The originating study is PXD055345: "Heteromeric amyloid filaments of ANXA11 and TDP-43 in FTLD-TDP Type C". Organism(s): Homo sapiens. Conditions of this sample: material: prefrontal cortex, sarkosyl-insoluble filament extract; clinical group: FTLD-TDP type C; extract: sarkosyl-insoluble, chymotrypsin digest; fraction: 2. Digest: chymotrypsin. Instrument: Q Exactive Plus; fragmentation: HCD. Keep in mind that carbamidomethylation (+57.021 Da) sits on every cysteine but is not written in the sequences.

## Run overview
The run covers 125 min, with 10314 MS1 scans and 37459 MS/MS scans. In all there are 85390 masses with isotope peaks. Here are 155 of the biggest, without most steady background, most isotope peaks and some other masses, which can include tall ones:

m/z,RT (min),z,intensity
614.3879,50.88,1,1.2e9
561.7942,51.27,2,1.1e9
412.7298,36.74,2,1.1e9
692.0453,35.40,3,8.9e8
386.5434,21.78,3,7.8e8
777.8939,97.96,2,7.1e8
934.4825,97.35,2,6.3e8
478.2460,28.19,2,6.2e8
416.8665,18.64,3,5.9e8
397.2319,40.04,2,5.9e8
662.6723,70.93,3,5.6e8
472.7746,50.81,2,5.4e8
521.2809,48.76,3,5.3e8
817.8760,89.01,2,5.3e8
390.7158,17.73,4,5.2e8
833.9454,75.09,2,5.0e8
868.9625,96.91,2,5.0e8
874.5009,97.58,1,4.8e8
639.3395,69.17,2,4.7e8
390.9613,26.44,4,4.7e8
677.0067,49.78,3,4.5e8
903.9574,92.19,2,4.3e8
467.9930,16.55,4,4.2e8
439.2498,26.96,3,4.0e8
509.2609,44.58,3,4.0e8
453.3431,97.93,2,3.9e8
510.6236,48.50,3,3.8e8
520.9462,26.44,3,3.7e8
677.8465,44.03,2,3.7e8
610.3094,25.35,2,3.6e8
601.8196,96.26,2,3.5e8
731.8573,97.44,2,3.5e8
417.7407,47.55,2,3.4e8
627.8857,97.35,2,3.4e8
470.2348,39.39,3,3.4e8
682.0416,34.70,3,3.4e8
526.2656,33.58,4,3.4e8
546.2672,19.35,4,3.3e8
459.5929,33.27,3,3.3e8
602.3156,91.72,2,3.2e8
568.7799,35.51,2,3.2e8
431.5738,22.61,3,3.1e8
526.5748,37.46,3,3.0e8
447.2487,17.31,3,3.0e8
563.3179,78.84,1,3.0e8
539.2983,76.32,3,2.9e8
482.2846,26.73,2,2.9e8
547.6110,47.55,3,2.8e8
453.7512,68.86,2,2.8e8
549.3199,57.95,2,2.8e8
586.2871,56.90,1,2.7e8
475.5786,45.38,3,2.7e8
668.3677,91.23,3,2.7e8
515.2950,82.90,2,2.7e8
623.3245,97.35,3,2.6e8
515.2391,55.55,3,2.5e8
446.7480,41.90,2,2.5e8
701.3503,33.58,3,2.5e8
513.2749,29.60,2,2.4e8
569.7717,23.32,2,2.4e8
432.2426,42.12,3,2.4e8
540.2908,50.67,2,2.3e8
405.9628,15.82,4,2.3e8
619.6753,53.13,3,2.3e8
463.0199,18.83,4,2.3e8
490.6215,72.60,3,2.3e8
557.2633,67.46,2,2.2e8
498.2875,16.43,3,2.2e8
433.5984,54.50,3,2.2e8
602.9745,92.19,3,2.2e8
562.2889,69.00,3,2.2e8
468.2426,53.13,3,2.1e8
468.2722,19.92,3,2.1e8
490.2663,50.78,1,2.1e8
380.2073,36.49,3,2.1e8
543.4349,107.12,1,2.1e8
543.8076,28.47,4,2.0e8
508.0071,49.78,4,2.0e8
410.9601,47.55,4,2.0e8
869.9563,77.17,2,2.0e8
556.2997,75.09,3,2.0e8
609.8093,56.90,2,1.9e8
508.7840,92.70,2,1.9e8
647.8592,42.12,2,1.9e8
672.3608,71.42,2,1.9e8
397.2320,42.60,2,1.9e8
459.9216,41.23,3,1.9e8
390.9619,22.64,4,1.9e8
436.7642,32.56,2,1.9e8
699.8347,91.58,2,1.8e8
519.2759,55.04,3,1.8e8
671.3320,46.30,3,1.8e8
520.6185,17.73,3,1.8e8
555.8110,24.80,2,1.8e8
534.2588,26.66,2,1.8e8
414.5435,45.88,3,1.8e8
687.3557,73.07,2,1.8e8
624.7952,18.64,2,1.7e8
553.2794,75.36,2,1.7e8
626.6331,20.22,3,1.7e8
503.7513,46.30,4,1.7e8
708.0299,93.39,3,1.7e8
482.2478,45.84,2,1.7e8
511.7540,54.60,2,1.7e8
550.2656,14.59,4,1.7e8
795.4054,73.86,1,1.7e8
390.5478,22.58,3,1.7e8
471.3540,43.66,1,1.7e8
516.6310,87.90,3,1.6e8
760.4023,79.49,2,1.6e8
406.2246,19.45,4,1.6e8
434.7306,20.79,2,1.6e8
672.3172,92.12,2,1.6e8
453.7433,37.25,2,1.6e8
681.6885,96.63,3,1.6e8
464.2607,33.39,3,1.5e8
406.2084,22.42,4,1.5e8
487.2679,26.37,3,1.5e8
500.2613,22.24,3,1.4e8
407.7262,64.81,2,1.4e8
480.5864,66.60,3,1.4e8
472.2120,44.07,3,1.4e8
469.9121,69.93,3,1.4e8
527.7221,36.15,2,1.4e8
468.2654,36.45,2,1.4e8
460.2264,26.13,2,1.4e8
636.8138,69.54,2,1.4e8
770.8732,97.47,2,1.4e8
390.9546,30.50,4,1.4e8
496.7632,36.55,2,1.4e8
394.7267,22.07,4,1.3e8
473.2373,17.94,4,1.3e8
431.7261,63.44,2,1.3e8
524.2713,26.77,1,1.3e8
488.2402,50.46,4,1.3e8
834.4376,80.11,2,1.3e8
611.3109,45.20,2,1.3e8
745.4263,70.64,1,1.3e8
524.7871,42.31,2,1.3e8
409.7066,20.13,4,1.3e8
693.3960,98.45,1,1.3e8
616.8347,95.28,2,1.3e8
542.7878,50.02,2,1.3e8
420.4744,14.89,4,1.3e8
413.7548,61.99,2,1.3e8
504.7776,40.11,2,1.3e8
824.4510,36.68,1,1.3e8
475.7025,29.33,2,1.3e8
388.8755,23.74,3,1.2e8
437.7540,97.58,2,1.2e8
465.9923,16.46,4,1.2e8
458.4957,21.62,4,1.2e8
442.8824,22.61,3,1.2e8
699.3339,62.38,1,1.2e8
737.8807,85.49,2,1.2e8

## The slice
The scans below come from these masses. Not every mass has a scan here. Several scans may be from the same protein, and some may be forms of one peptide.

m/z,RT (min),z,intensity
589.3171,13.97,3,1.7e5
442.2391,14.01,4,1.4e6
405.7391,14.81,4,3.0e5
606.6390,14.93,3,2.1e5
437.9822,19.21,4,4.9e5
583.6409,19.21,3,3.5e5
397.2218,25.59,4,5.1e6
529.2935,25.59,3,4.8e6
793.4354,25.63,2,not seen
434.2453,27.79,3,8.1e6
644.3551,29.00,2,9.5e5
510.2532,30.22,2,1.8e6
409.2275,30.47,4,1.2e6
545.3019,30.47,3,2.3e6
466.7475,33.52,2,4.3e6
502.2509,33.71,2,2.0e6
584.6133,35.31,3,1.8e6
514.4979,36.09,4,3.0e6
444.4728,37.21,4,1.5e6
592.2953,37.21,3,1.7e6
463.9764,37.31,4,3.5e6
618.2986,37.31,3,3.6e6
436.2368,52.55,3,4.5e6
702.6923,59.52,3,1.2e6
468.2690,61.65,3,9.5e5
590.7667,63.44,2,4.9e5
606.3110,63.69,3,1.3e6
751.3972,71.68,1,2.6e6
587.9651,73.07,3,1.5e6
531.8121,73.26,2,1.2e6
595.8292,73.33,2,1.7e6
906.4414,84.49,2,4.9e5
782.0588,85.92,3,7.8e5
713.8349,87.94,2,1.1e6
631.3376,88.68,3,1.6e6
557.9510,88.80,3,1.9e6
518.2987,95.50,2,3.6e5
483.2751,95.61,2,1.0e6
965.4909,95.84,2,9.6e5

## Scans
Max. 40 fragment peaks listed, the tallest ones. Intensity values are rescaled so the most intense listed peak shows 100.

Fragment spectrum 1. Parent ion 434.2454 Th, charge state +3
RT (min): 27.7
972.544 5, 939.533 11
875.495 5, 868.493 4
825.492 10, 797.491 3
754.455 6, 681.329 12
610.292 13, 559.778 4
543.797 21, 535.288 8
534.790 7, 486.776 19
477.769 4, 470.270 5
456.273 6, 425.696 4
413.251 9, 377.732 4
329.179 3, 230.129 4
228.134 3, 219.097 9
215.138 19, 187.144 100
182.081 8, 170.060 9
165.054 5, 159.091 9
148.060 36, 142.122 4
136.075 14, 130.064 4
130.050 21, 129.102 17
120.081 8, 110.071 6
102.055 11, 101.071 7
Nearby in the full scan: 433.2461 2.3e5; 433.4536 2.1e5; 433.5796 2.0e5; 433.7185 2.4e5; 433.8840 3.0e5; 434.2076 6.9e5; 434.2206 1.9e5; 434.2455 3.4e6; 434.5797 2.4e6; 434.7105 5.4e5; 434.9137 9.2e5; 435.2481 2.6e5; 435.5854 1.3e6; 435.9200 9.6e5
Assigned peaks: no assignments
Proposed sequence: unknown

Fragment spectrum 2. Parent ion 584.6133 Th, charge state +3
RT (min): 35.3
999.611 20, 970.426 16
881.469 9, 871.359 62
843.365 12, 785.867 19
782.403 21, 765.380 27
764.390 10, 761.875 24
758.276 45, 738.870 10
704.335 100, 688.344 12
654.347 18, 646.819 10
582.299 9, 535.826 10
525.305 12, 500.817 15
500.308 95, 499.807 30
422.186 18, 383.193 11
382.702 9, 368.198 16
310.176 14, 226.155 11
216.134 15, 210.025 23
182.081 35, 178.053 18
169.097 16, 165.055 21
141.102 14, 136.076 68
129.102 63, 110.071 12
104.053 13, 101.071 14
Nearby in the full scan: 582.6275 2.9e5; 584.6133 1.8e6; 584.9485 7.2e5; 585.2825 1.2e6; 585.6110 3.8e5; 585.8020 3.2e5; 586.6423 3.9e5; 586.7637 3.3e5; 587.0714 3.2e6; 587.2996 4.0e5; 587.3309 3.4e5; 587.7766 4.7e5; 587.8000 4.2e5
Assigned peaks:
182.081  y1 +Y
310.176  y2 +K
525.305  y4 +SK
654.347  y5 +E
782.403  y6 +Q
881.469  y7 +V
688.344  y11 2+
738.870  y12 2+ +T
758.276  b7
871.359  b8 +I
970.426  b9 +V
764.390  y6-H2O
765.380  y6-NH3
382.702  y6-H2O 2+
383.193  y6-NH3 2+
843.365  a8
216.134  int. SK
101.071  immonium Q
104.053  immonium M
110.071  immonium H
136.076  immonium Y
Proposed sequence: SGMTHEDIVQESKKY - firm

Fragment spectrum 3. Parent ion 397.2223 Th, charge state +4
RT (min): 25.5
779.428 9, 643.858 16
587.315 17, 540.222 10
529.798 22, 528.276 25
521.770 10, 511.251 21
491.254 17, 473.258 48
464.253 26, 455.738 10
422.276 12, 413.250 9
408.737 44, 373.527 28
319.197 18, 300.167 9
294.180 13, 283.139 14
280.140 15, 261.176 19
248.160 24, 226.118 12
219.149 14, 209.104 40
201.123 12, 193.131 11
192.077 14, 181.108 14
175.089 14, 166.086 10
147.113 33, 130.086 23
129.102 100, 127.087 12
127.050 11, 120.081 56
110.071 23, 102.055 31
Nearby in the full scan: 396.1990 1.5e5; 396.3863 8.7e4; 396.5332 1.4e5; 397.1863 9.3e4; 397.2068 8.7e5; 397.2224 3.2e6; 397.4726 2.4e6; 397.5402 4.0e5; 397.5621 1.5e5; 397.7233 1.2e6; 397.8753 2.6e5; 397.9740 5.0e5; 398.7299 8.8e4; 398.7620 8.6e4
Assigned peaks:
147.113  y1 +K
248.160  y2 +T
319.197  y3 +A
408.737  y7 2+
473.258  y8 2+ +E
529.798  y9 2+ +L
587.315  y10 2+ +D
643.858  y11 2+ +I
300.167  b3 +GNK
413.250  b4 +I
528.276  b5 +D
129.102  y1-H2O
130.086  y1-NH3
201.123  y4-NH3 2+
464.253  y8-H2O 2+
283.139  b3-NH3
511.251  b5-NH3
102.055  immonium E
Proposed sequence: GNKIDLENRQVATK - firm

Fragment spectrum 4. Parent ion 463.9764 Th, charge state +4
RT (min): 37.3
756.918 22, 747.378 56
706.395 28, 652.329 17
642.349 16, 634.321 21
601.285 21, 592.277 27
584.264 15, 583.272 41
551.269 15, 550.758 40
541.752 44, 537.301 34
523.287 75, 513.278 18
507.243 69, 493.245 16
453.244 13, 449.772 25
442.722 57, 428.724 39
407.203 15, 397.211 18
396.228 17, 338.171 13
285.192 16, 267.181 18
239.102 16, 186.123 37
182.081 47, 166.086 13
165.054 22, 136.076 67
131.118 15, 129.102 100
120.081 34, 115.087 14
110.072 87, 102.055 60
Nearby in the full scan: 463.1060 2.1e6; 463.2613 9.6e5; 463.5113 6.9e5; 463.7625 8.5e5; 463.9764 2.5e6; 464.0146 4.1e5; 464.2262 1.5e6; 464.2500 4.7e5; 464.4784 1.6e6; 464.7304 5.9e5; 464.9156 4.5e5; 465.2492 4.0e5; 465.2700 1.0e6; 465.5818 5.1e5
Assigned peaks:
182.081  y1 +Y
239.102  y2 +G
338.171  y3 +V
523.287  y5 +GK
652.329  y6 +E
513.278  b5
747.378  b7 +SF
442.722  b8 2+ +H
507.243  b9 2+ +E
550.758  b10 2+ +S
601.285  b11 2+ +T
634.321  y6-H2O
541.752  b10-H2O 2+
592.277  b11-H2O 2+
115.087  a2
186.123  int. GK
285.192  int. GKV
102.055  immonium E
110.072  immonium H
120.081  immonium F
136.076  immonium Y
Proposed sequence: AARVDSFHESTEGKVGY - firm

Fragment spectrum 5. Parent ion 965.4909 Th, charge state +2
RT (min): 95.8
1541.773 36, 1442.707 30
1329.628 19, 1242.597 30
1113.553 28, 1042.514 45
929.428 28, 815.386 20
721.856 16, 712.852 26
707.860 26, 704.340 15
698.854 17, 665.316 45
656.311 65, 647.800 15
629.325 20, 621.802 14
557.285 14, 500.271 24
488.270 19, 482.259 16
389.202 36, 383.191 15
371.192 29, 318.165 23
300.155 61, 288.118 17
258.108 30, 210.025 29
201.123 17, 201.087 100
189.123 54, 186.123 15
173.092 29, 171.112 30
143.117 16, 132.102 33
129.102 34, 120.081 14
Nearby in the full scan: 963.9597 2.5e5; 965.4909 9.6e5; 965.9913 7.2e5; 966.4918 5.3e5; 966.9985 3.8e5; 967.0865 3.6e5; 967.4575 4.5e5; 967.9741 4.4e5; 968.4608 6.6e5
Assigned peaks:
132.102  y1 +L
189.123  y2 +G
318.165  y3 +E
389.202  y4 +A
488.270  y5 +V
171.112  b2 +LG
629.325  b6
815.386  b8 +GE
929.428  b9 +N
1042.514  b10 +I
1113.553  b11 +A
557.285  b11 2+
1242.597  b12 +E
621.802  b12 2+
1329.628  b13 +S
665.316  b13 2+
1442.707  b14 +L
721.856  b14 2+
1541.773  b15 +V
300.155  y3-H2O
371.192  y4-H2O
656.311  b13-H2O 2+
712.852  b14-H2O 2+
143.117  a2
173.092  int. AE-CO
186.123  int. GK
201.087  int. AE
201.123  int. SL
258.108  int. AEG
288.118  int. AES
Proposed sequence: LGKDTNGENIAESLVAEGL - firm

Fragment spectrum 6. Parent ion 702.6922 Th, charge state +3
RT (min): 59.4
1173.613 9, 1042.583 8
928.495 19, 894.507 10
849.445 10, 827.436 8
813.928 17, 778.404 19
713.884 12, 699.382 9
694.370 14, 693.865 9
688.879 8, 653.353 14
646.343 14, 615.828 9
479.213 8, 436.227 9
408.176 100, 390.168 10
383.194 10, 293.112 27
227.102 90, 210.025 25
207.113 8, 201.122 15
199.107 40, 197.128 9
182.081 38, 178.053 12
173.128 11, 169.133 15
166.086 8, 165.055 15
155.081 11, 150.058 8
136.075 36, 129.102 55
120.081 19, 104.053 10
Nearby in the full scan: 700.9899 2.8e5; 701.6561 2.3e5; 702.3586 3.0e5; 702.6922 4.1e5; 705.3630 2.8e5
Assigned peaks:
182.081  y1 +Y
408.176  y3 +PE
479.213  y4 +A
201.122  b2 +IS
1042.583  b10
1173.613  b11 +M
615.828  b12 2+ +G
713.884  b14 2+ +PV
778.404  b15 2+ +E
813.928  b16 2+ +A
849.445  b17 2+ +A
293.112  y2-H2O
390.168  y3-H2O
173.128  a2
155.081  int. GP
169.133  int. PV-CO
197.128  int. PV
199.107  int. PE-CO
227.102  int. PE
383.194  int. GPVE
104.053  immonium M
136.075  immonium Y
Proposed sequence: ISKQAKASEVMGPVEAAPEY selected as M+1 - good

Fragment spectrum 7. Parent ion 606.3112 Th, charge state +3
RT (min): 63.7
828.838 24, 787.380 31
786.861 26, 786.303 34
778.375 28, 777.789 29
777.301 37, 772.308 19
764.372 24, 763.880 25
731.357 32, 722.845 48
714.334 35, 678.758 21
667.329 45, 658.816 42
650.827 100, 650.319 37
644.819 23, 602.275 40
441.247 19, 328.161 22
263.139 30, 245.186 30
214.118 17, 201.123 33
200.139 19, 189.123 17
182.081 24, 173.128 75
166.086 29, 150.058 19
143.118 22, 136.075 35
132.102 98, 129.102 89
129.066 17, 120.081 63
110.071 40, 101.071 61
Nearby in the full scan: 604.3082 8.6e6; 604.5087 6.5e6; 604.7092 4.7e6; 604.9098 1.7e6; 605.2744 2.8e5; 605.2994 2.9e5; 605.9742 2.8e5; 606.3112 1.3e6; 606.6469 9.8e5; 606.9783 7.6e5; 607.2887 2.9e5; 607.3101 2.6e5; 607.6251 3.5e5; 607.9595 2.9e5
Assigned peaks:
132.102  y1 +L
245.186  y2 +I
201.123  b2 +SL
602.275  b10 2+
658.816  b11 2+ +L
722.845  b12 2+ +Q
714.334  b12-NH3 2+
173.128  a2
101.071  immonium Q
Proposed sequence: SLDKCKNNENLQQIL - good

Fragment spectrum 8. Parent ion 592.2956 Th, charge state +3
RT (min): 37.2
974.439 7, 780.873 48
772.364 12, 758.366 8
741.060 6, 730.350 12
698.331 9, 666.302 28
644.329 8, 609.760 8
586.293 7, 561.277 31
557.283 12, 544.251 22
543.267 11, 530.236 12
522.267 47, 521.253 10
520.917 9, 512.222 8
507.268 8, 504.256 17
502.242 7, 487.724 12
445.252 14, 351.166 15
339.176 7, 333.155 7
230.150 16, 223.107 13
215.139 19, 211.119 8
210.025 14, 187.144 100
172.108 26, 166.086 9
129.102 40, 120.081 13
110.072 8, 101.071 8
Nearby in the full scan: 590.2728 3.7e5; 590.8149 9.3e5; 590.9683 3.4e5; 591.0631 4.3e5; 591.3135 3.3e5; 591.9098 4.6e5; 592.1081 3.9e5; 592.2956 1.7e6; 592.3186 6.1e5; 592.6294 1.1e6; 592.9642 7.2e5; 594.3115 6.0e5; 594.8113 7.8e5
Assigned peaks:
166.086  y1 +F
351.166  y3 +NA
507.268  y4 +R
644.329  y5 +H
758.366  y6 +N
974.439  y8 +SE
487.724  y8 2+
609.760  y10 2+ +ED
666.302  y11 2+ +L
730.350  y12 2+ +K
780.873  y13 2+ +T
520.917  y13 3+
215.139  b2 +TI
333.155  y3-H2O
772.364  y13-NH3 2+
187.144  a2
586.293  precursor-H2O 3+
230.150  int. TK
110.072  immonium H
120.081  immonium F
521.253  y13 3+ M+1
Proposed sequence: TITKLEDSENHRNAF - firm

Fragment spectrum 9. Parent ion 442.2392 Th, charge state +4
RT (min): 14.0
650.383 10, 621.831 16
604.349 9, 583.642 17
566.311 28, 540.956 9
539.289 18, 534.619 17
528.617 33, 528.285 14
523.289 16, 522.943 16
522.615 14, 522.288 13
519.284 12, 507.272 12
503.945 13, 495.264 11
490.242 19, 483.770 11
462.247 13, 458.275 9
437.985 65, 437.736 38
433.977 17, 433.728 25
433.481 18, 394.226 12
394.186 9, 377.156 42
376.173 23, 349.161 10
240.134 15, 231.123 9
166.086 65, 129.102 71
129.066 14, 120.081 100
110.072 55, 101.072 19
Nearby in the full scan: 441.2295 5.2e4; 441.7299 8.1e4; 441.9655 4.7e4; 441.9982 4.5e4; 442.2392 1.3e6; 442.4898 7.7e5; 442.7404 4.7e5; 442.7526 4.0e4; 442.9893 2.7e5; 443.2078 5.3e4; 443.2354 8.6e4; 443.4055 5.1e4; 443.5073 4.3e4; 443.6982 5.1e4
Assigned peaks:
166.086  y1 +F
522.288  y4 +EKV
650.383  y5 +K
394.226  y6 2+ +H
458.275  y7 2+ +K
566.311  y9 2+ +SE
503.945  y12 3+ +HIQ
394.186  b3 +QQH
507.272  b4 +I
621.831  y10-NH3 2+
376.173  b3-H2O
377.156  b3-NH3
490.242  b4-NH3
101.072  a1
437.736  precursor-H2O 4+
437.985  precursor-NH3 4+
110.072  immonium H
120.081  immonium F
Proposed sequence: QQHIQSEKHKEKVF - firm

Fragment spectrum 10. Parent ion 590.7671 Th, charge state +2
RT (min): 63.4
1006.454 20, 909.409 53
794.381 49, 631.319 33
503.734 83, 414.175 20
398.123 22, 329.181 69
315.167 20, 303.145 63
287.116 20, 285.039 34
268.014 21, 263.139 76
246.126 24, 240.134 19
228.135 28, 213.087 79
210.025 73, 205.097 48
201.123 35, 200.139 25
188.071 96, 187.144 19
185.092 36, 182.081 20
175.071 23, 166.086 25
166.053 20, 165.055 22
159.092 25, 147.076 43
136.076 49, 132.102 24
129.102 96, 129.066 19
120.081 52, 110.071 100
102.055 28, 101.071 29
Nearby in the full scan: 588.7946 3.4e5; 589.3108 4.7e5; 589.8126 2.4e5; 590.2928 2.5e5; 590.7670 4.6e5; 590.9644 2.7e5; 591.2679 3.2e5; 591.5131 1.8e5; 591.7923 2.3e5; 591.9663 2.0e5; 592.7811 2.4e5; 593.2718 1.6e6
Assigned peaks:
166.086  y1 +F
303.145  y2 +H
631.319  y5 +SLQ
794.381  y6 +Y
909.409  y7 +D
1006.454  y8 +P
503.734  y8 2+
175.071  b2 +SS
414.175  y3-NH3
147.076  a2
329.181  int. SLQ
101.071  immonium Q
110.071  immonium H
120.081  immonium F
136.076  immonium Y
Proposed sequence: SSPDYSLQHF - firm

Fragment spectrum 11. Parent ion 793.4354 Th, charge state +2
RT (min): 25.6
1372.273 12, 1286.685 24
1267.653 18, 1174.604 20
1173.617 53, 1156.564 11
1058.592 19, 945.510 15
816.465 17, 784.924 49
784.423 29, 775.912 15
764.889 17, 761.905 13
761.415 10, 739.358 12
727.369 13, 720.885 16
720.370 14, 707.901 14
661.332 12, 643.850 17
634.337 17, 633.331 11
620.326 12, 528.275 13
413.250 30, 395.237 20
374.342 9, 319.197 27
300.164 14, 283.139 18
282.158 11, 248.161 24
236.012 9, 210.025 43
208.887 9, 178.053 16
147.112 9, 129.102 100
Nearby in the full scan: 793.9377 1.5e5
The same neutral mass as scan 3, at another charge and at about the same time. Shared peaks include scan 3's b3, b4, b5, y1, y2, y3 and y11 2+.
Assigned peaks:
147.112  y1 +K
248.161  y2 +T
319.197  y3 +A
816.465  y7
945.510  y8 +E
1058.592  y9 +L
1173.617  y10 +D
1286.685  y11 +I
643.850  y11 2+
707.901  y12 2+ +K
300.164  b3 +GNK
413.250  b4 +I
528.275  b5 +D
1267.653  b11
634.337  b11 2+
720.370  b13 2+ +AT
129.102  y1-H2O
282.158  b3-H2O
283.139  b3-NH3
395.237  b4-H2O
784.423  precursor-H2O 2+
784.924  precursor-NH3 2+
Proposed sequence: GNKIDLENRQVATK - firm

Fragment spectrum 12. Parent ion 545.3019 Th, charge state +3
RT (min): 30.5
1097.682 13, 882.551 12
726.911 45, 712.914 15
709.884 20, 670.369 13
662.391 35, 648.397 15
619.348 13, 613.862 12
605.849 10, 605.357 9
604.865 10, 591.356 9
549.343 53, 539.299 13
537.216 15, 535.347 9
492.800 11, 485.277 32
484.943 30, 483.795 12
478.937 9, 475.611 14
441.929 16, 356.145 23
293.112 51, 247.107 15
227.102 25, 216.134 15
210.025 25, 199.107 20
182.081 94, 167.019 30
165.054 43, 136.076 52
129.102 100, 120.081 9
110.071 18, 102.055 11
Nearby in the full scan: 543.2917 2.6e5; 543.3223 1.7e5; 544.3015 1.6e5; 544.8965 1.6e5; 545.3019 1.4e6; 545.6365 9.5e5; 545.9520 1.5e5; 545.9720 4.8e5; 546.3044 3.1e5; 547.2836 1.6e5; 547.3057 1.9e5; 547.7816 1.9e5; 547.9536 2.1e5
Assigned peaks:
182.081  y1 +Y
537.216  y4 +PEE
709.884  y12 2+
216.134  b2 +SK
492.800  b9 2+
1097.682  b10 +L
549.343  b10 2+
662.391  b12 2+ +PE
726.911  b13 2+ +E
293.112  y2-H2O
199.107  b2-NH3
483.795  b9-H2O 2+
539.299  precursor-H2O 3+
227.102  int. PE
356.145  int. PEE
102.055  immonium E
136.076  immonium Y
Proposed sequence: SKKARDGKLLPEEY - good

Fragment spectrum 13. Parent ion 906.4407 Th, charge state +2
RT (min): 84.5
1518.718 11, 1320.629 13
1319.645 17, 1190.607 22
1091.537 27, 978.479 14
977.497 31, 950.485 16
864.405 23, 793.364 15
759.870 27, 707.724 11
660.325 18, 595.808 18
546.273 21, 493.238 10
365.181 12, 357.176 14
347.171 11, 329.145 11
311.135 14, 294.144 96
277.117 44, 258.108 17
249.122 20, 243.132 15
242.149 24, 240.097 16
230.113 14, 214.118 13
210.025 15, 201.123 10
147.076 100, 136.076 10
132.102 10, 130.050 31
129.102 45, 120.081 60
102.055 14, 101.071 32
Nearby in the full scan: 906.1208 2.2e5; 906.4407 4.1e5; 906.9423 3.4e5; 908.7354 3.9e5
Assigned peaks:
147.076  y1 +Q
294.144  y2 +F
365.181  y3 +A
493.238  y4 +Q
277.117  b2 +FE
793.364  b7
864.405  b8 +A
977.497  b9 +I
1091.537  b10 +N
546.273  b10 2+
1190.607  b11 +V
595.808  b11 2+
1319.645  b12 +E
660.325  b12 2+
1518.718  b14 +QA
759.870  b14 2+
130.050  y1-NH3
347.171  y3-H2O
249.122  a2
214.118  int. NV
230.113  int. EQ-CO
240.097  int. EQ-H2O
258.108  int. EQ
311.135  int. EQA-H2O
329.145  int. EQA
357.176  int. VEQ
101.071  immonium Q
102.055  immonium E
120.081  immonium F
Proposed sequence: FETSAKEAINVEQAFQ - firm

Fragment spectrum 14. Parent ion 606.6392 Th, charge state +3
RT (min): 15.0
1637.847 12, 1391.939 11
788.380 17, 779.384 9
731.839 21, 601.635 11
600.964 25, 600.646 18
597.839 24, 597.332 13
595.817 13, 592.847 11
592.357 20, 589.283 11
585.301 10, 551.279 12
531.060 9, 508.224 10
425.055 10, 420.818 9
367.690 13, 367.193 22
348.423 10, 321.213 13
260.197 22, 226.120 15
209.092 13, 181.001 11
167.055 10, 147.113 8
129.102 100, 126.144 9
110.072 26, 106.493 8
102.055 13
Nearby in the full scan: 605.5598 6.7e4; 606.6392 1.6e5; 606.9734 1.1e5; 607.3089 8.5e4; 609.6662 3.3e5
Assigned peaks: no assignments
Proposed sequence: not identified

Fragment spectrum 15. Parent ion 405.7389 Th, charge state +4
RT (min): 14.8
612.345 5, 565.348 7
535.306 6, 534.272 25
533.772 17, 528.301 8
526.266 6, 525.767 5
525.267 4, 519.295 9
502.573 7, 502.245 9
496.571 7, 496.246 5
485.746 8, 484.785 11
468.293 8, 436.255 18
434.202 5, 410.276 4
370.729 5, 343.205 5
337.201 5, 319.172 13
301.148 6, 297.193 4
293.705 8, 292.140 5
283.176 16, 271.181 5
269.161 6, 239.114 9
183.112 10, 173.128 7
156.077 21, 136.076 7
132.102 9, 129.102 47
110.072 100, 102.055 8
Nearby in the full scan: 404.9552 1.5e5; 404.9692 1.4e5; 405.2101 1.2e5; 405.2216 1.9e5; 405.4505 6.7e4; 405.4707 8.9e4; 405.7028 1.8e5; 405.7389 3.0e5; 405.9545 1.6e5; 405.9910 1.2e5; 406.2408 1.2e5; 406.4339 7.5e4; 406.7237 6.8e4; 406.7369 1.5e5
Assigned peaks:
156.077  y1 +H
269.161  y2 +I
468.293  y4 +AK
565.348  y5 +P
283.176  y5 2+
370.729  b6 2+
484.785  b8 2+ +VE
528.301  b9 2+ +S
612.345  b11 2+ +PA
519.295  b9-H2O 2+
297.193  int. PAK
410.276  int. PAKI
102.055  immonium E
110.072  immonium H
Proposed sequence: RARVEKVESPAKIH - firm

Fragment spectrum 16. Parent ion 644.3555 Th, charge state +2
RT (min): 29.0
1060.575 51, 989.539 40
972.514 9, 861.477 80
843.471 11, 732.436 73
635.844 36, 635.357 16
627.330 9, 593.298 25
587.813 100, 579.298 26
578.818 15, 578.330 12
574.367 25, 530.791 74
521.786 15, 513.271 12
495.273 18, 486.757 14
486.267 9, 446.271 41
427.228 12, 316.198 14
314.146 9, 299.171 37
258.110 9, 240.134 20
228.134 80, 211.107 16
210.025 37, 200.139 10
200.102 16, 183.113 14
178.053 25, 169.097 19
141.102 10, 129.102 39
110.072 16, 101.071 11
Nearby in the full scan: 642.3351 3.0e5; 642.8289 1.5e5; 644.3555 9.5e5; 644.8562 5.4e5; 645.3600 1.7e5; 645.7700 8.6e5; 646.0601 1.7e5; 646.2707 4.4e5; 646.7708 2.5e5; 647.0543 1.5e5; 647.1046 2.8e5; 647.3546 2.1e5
Assigned peaks:
446.271  y4
574.367  y5 +K
732.436  y7 +SA
861.477  y8 +E
989.539  y9 +Q
495.273  y9 2+
1060.575  y10 +A
530.791  y10 2+
587.813  y11 2+ +N
228.134  b2 +LN
299.171  b3 +A
427.228  b4 +Q
843.471  y8-H2O
972.514  y9-NH3
486.267  y9-H2O 2+
486.757  y9-NH3 2+
521.786  y10-H2O 2+
579.298  y11-NH3 2+
211.107  b2-NH3
200.139  a2
635.844  precursor-NH3 2+
200.102  int. AQ
258.110  int. QE
314.146  int. NAQ
101.071  immonium Q
Proposed sequence: LNAQESAKSARL - firm

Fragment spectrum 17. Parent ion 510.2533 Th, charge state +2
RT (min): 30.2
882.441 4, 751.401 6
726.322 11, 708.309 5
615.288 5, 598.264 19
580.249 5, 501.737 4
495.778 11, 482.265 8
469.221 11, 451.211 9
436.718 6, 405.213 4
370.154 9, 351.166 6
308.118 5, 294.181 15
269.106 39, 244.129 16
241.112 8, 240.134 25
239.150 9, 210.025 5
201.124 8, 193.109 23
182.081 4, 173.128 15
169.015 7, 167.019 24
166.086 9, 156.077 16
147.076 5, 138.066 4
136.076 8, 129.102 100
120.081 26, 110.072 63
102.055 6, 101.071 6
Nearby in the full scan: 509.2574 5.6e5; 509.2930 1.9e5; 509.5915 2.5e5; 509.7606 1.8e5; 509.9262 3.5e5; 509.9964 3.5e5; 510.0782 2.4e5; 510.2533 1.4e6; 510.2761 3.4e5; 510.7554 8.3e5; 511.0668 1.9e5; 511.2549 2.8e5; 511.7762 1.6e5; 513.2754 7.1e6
Assigned peaks:
166.086  y1 +F
294.181  y2 +K
751.401  y6
882.441  y7 +M
269.106  b2 +HM
370.154  b3 +T
469.221  b4 +V
598.264  b5 +E
726.322  b6 +Q
405.213  y3-NH3
451.211  b4-H2O
580.249  b5-H2O
708.309  b6-H2O
241.112  a2
501.737  precursor-NH3 2+
173.128  int. TV-CO
201.124  int. TV
101.071  immonium Q
102.055  immonium E
110.072  immonium H
120.081  immonium F
Proposed sequence: HMTVEQKF - firm

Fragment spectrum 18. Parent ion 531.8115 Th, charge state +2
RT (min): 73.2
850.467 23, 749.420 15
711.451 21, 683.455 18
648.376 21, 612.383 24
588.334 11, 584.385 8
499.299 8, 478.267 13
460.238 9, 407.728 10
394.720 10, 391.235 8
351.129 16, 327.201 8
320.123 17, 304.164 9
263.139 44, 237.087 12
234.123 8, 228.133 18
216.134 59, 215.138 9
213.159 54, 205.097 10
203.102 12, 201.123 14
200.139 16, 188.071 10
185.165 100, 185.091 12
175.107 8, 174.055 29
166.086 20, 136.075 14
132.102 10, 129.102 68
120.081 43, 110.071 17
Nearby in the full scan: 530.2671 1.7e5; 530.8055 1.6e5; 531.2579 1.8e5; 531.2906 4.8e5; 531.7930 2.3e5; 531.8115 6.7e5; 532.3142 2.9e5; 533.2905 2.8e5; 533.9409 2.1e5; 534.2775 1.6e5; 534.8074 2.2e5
Assigned peaks:
166.086  y1 +F
263.139  y2 +P
391.235  y3 +K
478.267  y4 +S
648.376  y6 +GL
749.420  y7 +T
850.467  y8 +T
213.159  b2 +VL
185.165  a2
175.107  int. TT-CO
185.091  int. TT-H2O
201.123  int. LS
203.102  int. TT
215.138  int. LT
216.134  int. SK
120.081  immonium F
Proposed sequence: VLTTGLSKPF - firm

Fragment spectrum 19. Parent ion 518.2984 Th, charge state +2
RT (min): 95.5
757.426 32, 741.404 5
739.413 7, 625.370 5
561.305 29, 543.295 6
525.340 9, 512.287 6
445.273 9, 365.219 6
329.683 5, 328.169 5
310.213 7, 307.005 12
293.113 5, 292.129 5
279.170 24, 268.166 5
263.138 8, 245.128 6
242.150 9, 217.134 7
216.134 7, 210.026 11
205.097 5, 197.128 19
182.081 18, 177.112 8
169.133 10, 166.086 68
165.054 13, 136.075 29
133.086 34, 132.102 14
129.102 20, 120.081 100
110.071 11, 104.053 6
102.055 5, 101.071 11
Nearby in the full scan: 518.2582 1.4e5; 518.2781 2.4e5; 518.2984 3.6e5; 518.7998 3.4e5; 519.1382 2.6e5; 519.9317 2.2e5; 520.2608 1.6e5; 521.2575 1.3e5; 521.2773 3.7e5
Assigned peaks:
166.086  y1 +F
279.170  y2 +I
216.134  b2 +SK
561.305  b5 +ITM
329.683  b6 2+ +P
757.426  b7 +V
543.295  b5-H2O
739.413  b7-H2O
169.133  int. PV-CO
197.128  int. PV
310.213  int. PVI
328.169  int. MPV
104.053  immonium M
120.081  immonium F
Proposed sequence: SKITMPVIF - firm

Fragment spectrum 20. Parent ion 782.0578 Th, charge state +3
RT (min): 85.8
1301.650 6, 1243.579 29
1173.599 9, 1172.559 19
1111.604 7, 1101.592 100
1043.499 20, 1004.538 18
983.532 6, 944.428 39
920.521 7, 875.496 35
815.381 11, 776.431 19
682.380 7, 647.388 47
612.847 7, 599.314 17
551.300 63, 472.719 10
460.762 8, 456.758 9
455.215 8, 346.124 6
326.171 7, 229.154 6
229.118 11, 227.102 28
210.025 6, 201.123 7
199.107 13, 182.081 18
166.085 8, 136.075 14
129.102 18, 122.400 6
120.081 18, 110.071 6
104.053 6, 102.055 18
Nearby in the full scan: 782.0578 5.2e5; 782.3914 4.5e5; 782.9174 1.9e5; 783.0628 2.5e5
Assigned peaks:
182.081  y1 +Y
647.388  y5
776.431  y6 +E
875.496  y7 +V
1004.538  y8 +E
1101.592  y9 +P
551.300  y9 2+
599.314  b5
815.381  b7 +SE
944.428  b8 +E
472.719  b8 2+
1043.499  b9 +V
1243.579  b11 +EA
199.107  int. PE-CO
201.123  int. IS
227.102  int. PE
229.118  int. EV
326.171  int. PEV
346.124  int. SEE
455.215  int. PEVE
102.055  immonium E
136.075  immonium Y
Proposed sequence: KENNISEEVEAPEVEPRLVY - firm

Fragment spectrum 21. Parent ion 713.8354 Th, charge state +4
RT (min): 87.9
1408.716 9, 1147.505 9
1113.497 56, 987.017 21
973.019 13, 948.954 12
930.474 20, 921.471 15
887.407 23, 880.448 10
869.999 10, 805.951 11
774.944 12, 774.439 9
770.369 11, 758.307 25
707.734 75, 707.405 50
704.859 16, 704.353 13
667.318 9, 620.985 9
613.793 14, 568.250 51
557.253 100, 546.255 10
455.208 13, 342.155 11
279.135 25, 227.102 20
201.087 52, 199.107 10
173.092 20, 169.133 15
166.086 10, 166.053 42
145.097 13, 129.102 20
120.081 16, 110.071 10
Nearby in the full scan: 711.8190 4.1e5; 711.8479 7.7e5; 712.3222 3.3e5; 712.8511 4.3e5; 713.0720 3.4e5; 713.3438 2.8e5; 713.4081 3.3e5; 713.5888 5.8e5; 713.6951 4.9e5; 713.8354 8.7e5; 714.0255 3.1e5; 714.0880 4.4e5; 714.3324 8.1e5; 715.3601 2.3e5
Assigned peaks:
704.353  y12 2+
758.307  b6
110.071  immonium H
704.859  y12 2+ M+1
Proposed sequence: AHYEEQPVEEVMPVLEEKERSASY selected as M+3 - speculative; or HRTLDRFKLDDVTDEYLMSMYGF - speculative
More than one sequence is compatible with the scan.

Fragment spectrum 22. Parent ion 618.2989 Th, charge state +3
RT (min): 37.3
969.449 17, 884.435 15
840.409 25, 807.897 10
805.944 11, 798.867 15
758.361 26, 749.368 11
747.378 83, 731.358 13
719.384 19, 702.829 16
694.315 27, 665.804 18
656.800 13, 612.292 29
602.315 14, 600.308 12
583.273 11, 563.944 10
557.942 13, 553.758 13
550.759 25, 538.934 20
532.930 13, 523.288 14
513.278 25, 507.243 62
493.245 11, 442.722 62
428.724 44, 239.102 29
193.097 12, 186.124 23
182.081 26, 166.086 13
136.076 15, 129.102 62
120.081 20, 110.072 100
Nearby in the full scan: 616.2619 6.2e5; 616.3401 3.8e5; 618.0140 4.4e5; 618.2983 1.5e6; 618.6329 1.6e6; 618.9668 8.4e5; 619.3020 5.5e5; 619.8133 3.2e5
The same neutral mass as scan 4, at another charge and at about the same time. The peaks in common include that scan's b5, b7, b8 2+, b9 2+, b10 2+, y1, y2 and y5.
Assigned peaks:
182.081  y1 +Y
239.102  y2 +G
523.288  y5 +GKV
840.409  y8 +STE
969.449  y9 +E
553.758  y10 2+ +H
513.278  b5
600.308  b6 +S
747.378  b7 +F
884.435  b8 +H
442.722  b8 2+
507.243  b9 2+ +E
550.759  b10 2+ +S
665.804  b12 2+ +TE
694.315  b13 2+ +G
758.361  b14 2+ +K
807.897  b15 2+ +V
656.800  b12-H2O 2+
719.384  a7
612.292  precursor-H2O 3+
186.124  int. GK
110.072  immonium H
120.081  immonium F
136.076  immonium Y
Proposed sequence: AARVDSFHESTEGKVGY - firm

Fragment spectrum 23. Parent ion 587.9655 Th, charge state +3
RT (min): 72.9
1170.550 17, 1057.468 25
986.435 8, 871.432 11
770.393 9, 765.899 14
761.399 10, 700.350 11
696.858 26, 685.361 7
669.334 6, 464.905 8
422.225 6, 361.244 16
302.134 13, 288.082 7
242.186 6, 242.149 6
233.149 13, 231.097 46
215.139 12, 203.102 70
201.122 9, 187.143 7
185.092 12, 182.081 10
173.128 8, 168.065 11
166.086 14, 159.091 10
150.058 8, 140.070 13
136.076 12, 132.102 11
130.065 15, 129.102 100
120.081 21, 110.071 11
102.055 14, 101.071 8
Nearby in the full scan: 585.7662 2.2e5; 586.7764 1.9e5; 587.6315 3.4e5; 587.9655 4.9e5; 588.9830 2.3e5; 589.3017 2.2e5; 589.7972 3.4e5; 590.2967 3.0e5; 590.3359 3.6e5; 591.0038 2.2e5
Assigned peaks:
132.102  y1 +L
233.149  y2 +T
361.244  y3 +K
761.399  y7
765.899  y13 2+
231.097  b2 +TE
302.134  b3 +A
685.361  b6 +IRN
871.432  b7 +W
215.139  y2-H2O
203.102  a2
288.082  int. GDD
102.055  immonium E
159.091  immonium W
Proposed sequence: TEAIRNWEGDDIKTL selected as M+1 - firm

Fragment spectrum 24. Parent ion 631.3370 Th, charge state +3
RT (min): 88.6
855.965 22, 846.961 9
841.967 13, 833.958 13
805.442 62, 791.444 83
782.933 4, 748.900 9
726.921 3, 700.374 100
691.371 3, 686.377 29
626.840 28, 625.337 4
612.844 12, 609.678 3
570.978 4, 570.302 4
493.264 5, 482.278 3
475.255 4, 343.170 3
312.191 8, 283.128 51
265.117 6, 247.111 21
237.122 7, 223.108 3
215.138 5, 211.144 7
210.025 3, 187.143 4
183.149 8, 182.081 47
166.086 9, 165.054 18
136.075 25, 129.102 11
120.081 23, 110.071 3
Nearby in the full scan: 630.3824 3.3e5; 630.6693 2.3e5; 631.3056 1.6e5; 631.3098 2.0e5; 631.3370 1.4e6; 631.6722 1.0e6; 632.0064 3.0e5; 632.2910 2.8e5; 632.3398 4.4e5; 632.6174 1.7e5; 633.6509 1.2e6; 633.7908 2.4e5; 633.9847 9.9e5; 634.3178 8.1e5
Assigned peaks:
182.081  y1 +Y
283.128  y2 +T
493.264  y4 +PI
343.170  b3 +EGR
570.302  b11 2+
626.840  b12 2+ +I
700.374  b13 2+ +F
748.900  b14 2+ +P
805.442  b15 2+ +I
855.965  b16 2+ +T
265.117  y2-H2O
475.255  y4-H2O
691.371  b13-H2O 2+
846.961  b16-H2O 2+
625.337  precursor-H2O 3+
183.149  int. IP-CO
187.143  int. IT-CO
211.144  int. IP
215.138  int. IT
312.191  int. PIT
120.081  immonium F
136.075  immonium Y
Proposed sequence: EGRIPGTSRQGIFPITY - good

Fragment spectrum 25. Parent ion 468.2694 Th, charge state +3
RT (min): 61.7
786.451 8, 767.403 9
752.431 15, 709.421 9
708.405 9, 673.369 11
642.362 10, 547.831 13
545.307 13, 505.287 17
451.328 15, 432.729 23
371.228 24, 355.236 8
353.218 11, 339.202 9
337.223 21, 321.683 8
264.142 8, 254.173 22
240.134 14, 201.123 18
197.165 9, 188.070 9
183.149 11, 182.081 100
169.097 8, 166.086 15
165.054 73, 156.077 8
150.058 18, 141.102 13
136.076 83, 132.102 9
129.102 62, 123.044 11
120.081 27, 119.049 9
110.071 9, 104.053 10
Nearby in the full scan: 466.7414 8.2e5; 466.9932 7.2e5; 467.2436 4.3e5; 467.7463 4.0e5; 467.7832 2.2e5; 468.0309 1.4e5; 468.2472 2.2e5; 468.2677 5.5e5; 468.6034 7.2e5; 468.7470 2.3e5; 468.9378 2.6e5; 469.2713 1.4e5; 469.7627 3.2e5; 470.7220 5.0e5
Assigned peaks:
182.081  y1 +Y
371.228  b3 +KEL
709.421  b6 +PLQ
505.287  b9 2+ +KGD
240.134  b2-H2O
353.218  b3-H2O
339.202  int. PLQ
136.076  immonium Y
Proposed sequence: KELPLQKGDIVY - good

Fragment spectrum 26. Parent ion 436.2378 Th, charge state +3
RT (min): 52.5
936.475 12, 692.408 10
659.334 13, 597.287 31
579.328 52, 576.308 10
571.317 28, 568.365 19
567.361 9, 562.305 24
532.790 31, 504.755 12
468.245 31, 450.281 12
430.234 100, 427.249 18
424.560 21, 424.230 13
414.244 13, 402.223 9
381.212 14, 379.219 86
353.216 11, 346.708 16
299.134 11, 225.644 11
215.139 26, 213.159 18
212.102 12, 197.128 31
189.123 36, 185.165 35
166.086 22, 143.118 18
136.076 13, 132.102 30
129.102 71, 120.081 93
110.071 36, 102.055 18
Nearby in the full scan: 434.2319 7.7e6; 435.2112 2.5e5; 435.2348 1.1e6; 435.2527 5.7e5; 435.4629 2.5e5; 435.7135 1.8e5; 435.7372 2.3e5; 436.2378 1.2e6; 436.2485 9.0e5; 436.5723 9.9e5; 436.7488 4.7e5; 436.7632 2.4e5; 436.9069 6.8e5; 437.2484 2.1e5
Assigned peaks:
166.086  y1 +F
450.281  y3 +RK
225.644  y3 2+
579.328  y4 +E
692.408  y5 +I
346.708  y5 2+
936.475  y7 +DE
532.790  y8 2+ +K
571.317  b9 2+
562.305  y4-NH3
402.223  y6-H2O 2+
353.216  b3-H2O
468.245  b4-H2O
597.287  b5-H2O
102.055  a1
215.139  a2
430.234  precursor-H2O 3+
414.244  int. ERK
120.081  immonium F
Proposed sequence: ELKDEIERKF - firm

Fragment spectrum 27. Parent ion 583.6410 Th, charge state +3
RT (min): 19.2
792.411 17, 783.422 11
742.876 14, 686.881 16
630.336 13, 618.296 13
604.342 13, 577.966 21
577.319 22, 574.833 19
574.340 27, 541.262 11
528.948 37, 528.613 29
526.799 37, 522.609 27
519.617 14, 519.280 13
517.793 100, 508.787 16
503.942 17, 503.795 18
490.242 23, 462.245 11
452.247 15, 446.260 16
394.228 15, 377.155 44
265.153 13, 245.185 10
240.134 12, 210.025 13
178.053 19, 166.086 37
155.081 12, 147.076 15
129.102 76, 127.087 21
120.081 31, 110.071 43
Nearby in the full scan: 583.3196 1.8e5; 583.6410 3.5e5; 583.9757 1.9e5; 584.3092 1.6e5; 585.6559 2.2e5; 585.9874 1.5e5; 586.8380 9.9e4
Against scan 9, this peptide measures about 17.03 Da lighter. The peaks in common include that scan's y1, y6 2+ and y12 3+. Shifted by that mass: scan 9's b3 to 377.155, b4 to 490.242.
Assigned peaks:
166.086  y1 +F
265.153  y2 +V
394.228  y6 2+
630.336  y10 2+
686.881  y11 2+ +I
503.942  y12 3+ +H
377.155  b3 +[-17.0265]-QQH
490.242  b4 +I
618.296  b5 +Q
742.876  b12 2+
792.411  b13 2+ +V
541.262  b9-H2O 2+
462.245  a4
577.966  precursor-NH3 3+
110.071  immonium H
120.081  immonium F
Proposed sequence: [-17.0265]-QQHIQSEKHKEKVF - good

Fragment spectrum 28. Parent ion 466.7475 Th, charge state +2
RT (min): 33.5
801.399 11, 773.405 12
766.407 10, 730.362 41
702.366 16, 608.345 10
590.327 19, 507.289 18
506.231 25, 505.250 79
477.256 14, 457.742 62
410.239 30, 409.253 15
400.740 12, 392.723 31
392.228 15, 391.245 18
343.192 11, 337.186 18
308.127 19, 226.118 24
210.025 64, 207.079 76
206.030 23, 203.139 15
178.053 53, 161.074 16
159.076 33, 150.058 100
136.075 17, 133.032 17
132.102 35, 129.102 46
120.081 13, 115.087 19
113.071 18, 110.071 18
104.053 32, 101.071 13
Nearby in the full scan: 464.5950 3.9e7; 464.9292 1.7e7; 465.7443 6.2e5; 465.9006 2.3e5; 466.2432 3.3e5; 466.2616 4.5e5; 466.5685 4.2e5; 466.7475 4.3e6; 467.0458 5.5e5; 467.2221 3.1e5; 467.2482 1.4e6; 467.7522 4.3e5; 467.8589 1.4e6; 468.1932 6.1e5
Assigned peaks:
150.058  y1 +M
207.079  y2 +G
308.127  y3 +T
506.231  y5 +PT
409.253  b4-H2O
410.239  b4-NH3
507.289  b5-NH3
608.345  b6-NH3
766.407  b8-NH3
101.071  a1
457.742  precursor-H2O 2+
104.053  immonium M
Proposed sequence: QGKLPTTGM - firm

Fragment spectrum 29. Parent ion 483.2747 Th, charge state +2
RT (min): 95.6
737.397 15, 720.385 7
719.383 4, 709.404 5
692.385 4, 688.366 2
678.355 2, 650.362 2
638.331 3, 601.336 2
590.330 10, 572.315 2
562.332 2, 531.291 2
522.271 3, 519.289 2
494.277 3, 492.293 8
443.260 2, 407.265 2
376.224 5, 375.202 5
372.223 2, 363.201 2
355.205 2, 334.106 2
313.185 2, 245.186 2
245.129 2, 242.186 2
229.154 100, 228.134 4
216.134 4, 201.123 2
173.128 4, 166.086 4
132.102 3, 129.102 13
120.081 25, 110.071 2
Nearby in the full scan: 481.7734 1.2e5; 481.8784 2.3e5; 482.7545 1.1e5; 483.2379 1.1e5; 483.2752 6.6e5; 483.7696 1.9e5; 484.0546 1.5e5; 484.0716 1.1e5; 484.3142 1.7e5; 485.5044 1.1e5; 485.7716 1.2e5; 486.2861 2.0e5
Assigned peaks:
132.102  y1 +L
229.154  y2 +P
376.224  y3 +F
216.134  b2 +SK
372.223  b4 +GV
443.260  b5 +A
590.330  b6 +F
737.397  b7 +F
572.315  b6-H2O
719.383  b7-H2O
562.332  a6
709.404  a7
228.134  int. GVA
245.129  int. FP
375.202  int. GVAF
120.081  immonium F
Proposed sequence: SKGVAFFPL - good

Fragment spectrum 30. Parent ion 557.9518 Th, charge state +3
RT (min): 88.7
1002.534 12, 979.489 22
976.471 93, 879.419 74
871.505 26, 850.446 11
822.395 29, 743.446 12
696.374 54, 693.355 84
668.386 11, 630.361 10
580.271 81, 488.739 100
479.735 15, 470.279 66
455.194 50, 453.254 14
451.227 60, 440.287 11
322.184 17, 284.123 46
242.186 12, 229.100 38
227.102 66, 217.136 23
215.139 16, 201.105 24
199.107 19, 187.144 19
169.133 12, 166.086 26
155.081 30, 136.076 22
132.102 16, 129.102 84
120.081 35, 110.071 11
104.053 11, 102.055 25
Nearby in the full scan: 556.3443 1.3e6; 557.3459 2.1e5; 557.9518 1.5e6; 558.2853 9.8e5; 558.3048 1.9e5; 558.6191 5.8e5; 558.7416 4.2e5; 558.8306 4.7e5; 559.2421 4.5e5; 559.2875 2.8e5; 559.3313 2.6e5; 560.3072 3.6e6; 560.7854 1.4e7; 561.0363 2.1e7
Assigned peaks:
166.086  y1 +F
322.184  y2 +R
451.227  y3 +E
580.271  y4 +E
693.355  y5 +L
822.395  y6 +E
879.419  y7 +G
976.471  y8 +P
488.739  y8 2+
242.186  b2 +KL
470.279  b4 +PM
696.374  b6 +PE
850.446  b8 +PG
979.489  b9 +E
479.735  y8-H2O 2+
453.254  b4-NH3
155.081  int. PG
199.107  int. PE-CO
201.105  int. PM-CO
227.102  int. PE
229.100  int. PM
284.123  int. EPG
455.194  int. PMPE
102.055  immonium E
104.053  immonium M
120.081  immonium F
Proposed sequence: KLPMPEPGELEERF - firm

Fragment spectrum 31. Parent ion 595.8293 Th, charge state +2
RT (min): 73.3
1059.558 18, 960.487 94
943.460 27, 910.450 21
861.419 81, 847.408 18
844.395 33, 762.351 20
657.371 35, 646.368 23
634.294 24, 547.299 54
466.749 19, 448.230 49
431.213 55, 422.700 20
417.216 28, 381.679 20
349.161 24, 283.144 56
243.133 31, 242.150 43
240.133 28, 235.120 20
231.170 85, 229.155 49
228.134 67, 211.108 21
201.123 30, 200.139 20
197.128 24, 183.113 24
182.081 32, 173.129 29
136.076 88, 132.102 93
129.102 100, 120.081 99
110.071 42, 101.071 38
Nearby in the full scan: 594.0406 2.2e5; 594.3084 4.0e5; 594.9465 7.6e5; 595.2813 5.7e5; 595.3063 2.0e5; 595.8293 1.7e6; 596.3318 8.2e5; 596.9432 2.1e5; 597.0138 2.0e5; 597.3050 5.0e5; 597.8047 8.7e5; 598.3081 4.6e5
Assigned peaks:
132.102  y1 +L
231.170  y2 +V
228.134  b2 +LN
762.351  b7
381.679  b7 2+
861.419  b8 +V
431.213  b8 2+
960.487  b9 +V
1059.558  b10 +V
211.108  b2-NH3
844.395  b8-NH3
422.700  b8-NH3 2+
943.460  b9-NH3
200.139  a2
235.120  int. PH
349.161  int. PHN
448.230  int. PHNV
547.299  int. PHNVV
646.368  int. PHNVVV
110.071  immonium H
Proposed sequence: LNADPHNVVVL - firm

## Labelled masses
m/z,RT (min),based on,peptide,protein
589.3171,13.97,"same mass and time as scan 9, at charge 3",QQHIQSEKHKEKVF,ZC3H7B
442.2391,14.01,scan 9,QQHIQSEKHKEKVF,ZC3H7B
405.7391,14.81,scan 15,RARVEKVESPAKIH,SND1
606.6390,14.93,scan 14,no label,-
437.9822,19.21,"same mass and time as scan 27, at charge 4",[-17.0265]-QQHIQSEKHKEKVF,ZC3H7B
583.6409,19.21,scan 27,[-17.0265]-QQHIQSEKHKEKVF,ZC3H7B
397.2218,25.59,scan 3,GNKIDLENRQVATK,RAB7A
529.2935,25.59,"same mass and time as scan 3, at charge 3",GNKIDLENRQVATK,RAB7A
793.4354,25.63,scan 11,GNKIDLENRQVATK,RAB7A
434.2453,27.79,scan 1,no label,-
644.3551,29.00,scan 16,LNAQESAKSARL,SND1
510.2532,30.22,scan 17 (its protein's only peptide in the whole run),HMTVEQKF,PI4KA (rests on one peptide)
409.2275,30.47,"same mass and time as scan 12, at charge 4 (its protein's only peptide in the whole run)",SKKARDGKLLPEEY,PDHX (rests on one peptide)
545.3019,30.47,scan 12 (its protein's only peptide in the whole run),SKKARDGKLLPEEY,PDHX (rests on one peptide)
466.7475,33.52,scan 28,QGKLPTTGM,ARHGEF7
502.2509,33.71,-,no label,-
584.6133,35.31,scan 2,SGMTHEDIVQESKKY,ZC3H7B
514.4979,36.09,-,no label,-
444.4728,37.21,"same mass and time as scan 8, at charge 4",TITKLEDSENHRNAF,ARHGEF7
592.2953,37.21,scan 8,TITKLEDSENHRNAF,ARHGEF7
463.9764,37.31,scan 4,AARVDSFHESTEGKVGY,PRPF31
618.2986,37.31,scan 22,AARVDSFHESTEGKVGY,PRPF31
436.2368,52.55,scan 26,ELKDEIERKF,PRPF31
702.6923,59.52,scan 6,ISKQAKASEVMGPVEAAPEY selected as M+1,PRPF31
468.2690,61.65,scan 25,KELPLQKGDIVY,SORBS1
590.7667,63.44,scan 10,SSPDYSLQHF,TNS1
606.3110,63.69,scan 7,SLDKCKNNENLQQIL,PRPF31
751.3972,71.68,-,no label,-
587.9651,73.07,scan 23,TEAIRNWEGDDIKTL selected as M+1,ARHGEF7
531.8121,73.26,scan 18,VLTTGLSKPF,ARHGEF7
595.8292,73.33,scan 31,LNADPHNVVVL,TNS1
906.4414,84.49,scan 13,FETSAKEAINVEQAFQ,RAB7A
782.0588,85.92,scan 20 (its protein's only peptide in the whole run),KENNISEEVEAPEVEPRLVY,PCIF1 (rests on one peptide)
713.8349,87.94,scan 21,AHYEEQPVEEVMPVLEEKERSASY selected as M+3 (only a guess),"SND1, if the peptide is right"
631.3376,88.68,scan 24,EGRIPGTSRQGIFPITY,SORBS1
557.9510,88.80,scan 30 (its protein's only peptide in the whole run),KLPMPEPGELEERF,FMNL2 (rests on one peptide)
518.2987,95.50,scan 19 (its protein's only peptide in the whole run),SKITMPVIF,OSBPL1A (rests on one peptide)
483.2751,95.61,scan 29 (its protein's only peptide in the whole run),SKGVAFFPL,DCTN5 (rests on one peptide)
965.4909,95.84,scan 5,LGKDTNGENIAESLVAEGL,SND1

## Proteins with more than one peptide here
- Scans 2, 9 and 27: 2 peptides of Zinc finger CCCH domain-containing protein 7B (ZC3H7B, Q9UGR2). These scans cover residues 649-663 and 858-871 of its 977 residues.
- Scans 3, 11 and 13: 2 peptides of Ras-related protein Rab-7a (RAB7A, P51149). These scans cover residues 124-137 and 152-167 of its 207 residues.
- Scans 4, 6, 7, 22 and 26: 4 peptides of U4/U6 small nuclear ribonucleoprotein Prp31 (PRPF31, Q8WWY3). These scans cover residues 71-90, 145-159 and 302-328 of its 499 residues.
- Scans 5, 15 and 16: 3 peptides of Staphylococcal nuclease domain-containing protein 1 (SND1, Q7KZF4). These scans cover residues 114-132, 747-760 and 879-890 of its 910 residues. Scan 21 may belong here too.
- Scans 8, 18, 23 and 28: 4 peptides of Rho guanine nucleotide exchange factor 7 (ARHGEF7, Q14155). These scans cover residues 398-407, 463-477 and 523-546 of its 803 residues.
- Scans 10 and 31: 2 peptides of Tensin-1 (TNS1, Q9HBL0). These scans cover residues 226-236 and 1249-1258 of its 1839 residues.
- Scans 24 and 25: 2 peptides of Sorbin and SH3 domain-containing protein 1 (SORBS1, Q9BX66). These scans cover residues 810-821 and 906-922 of its 1292 residues.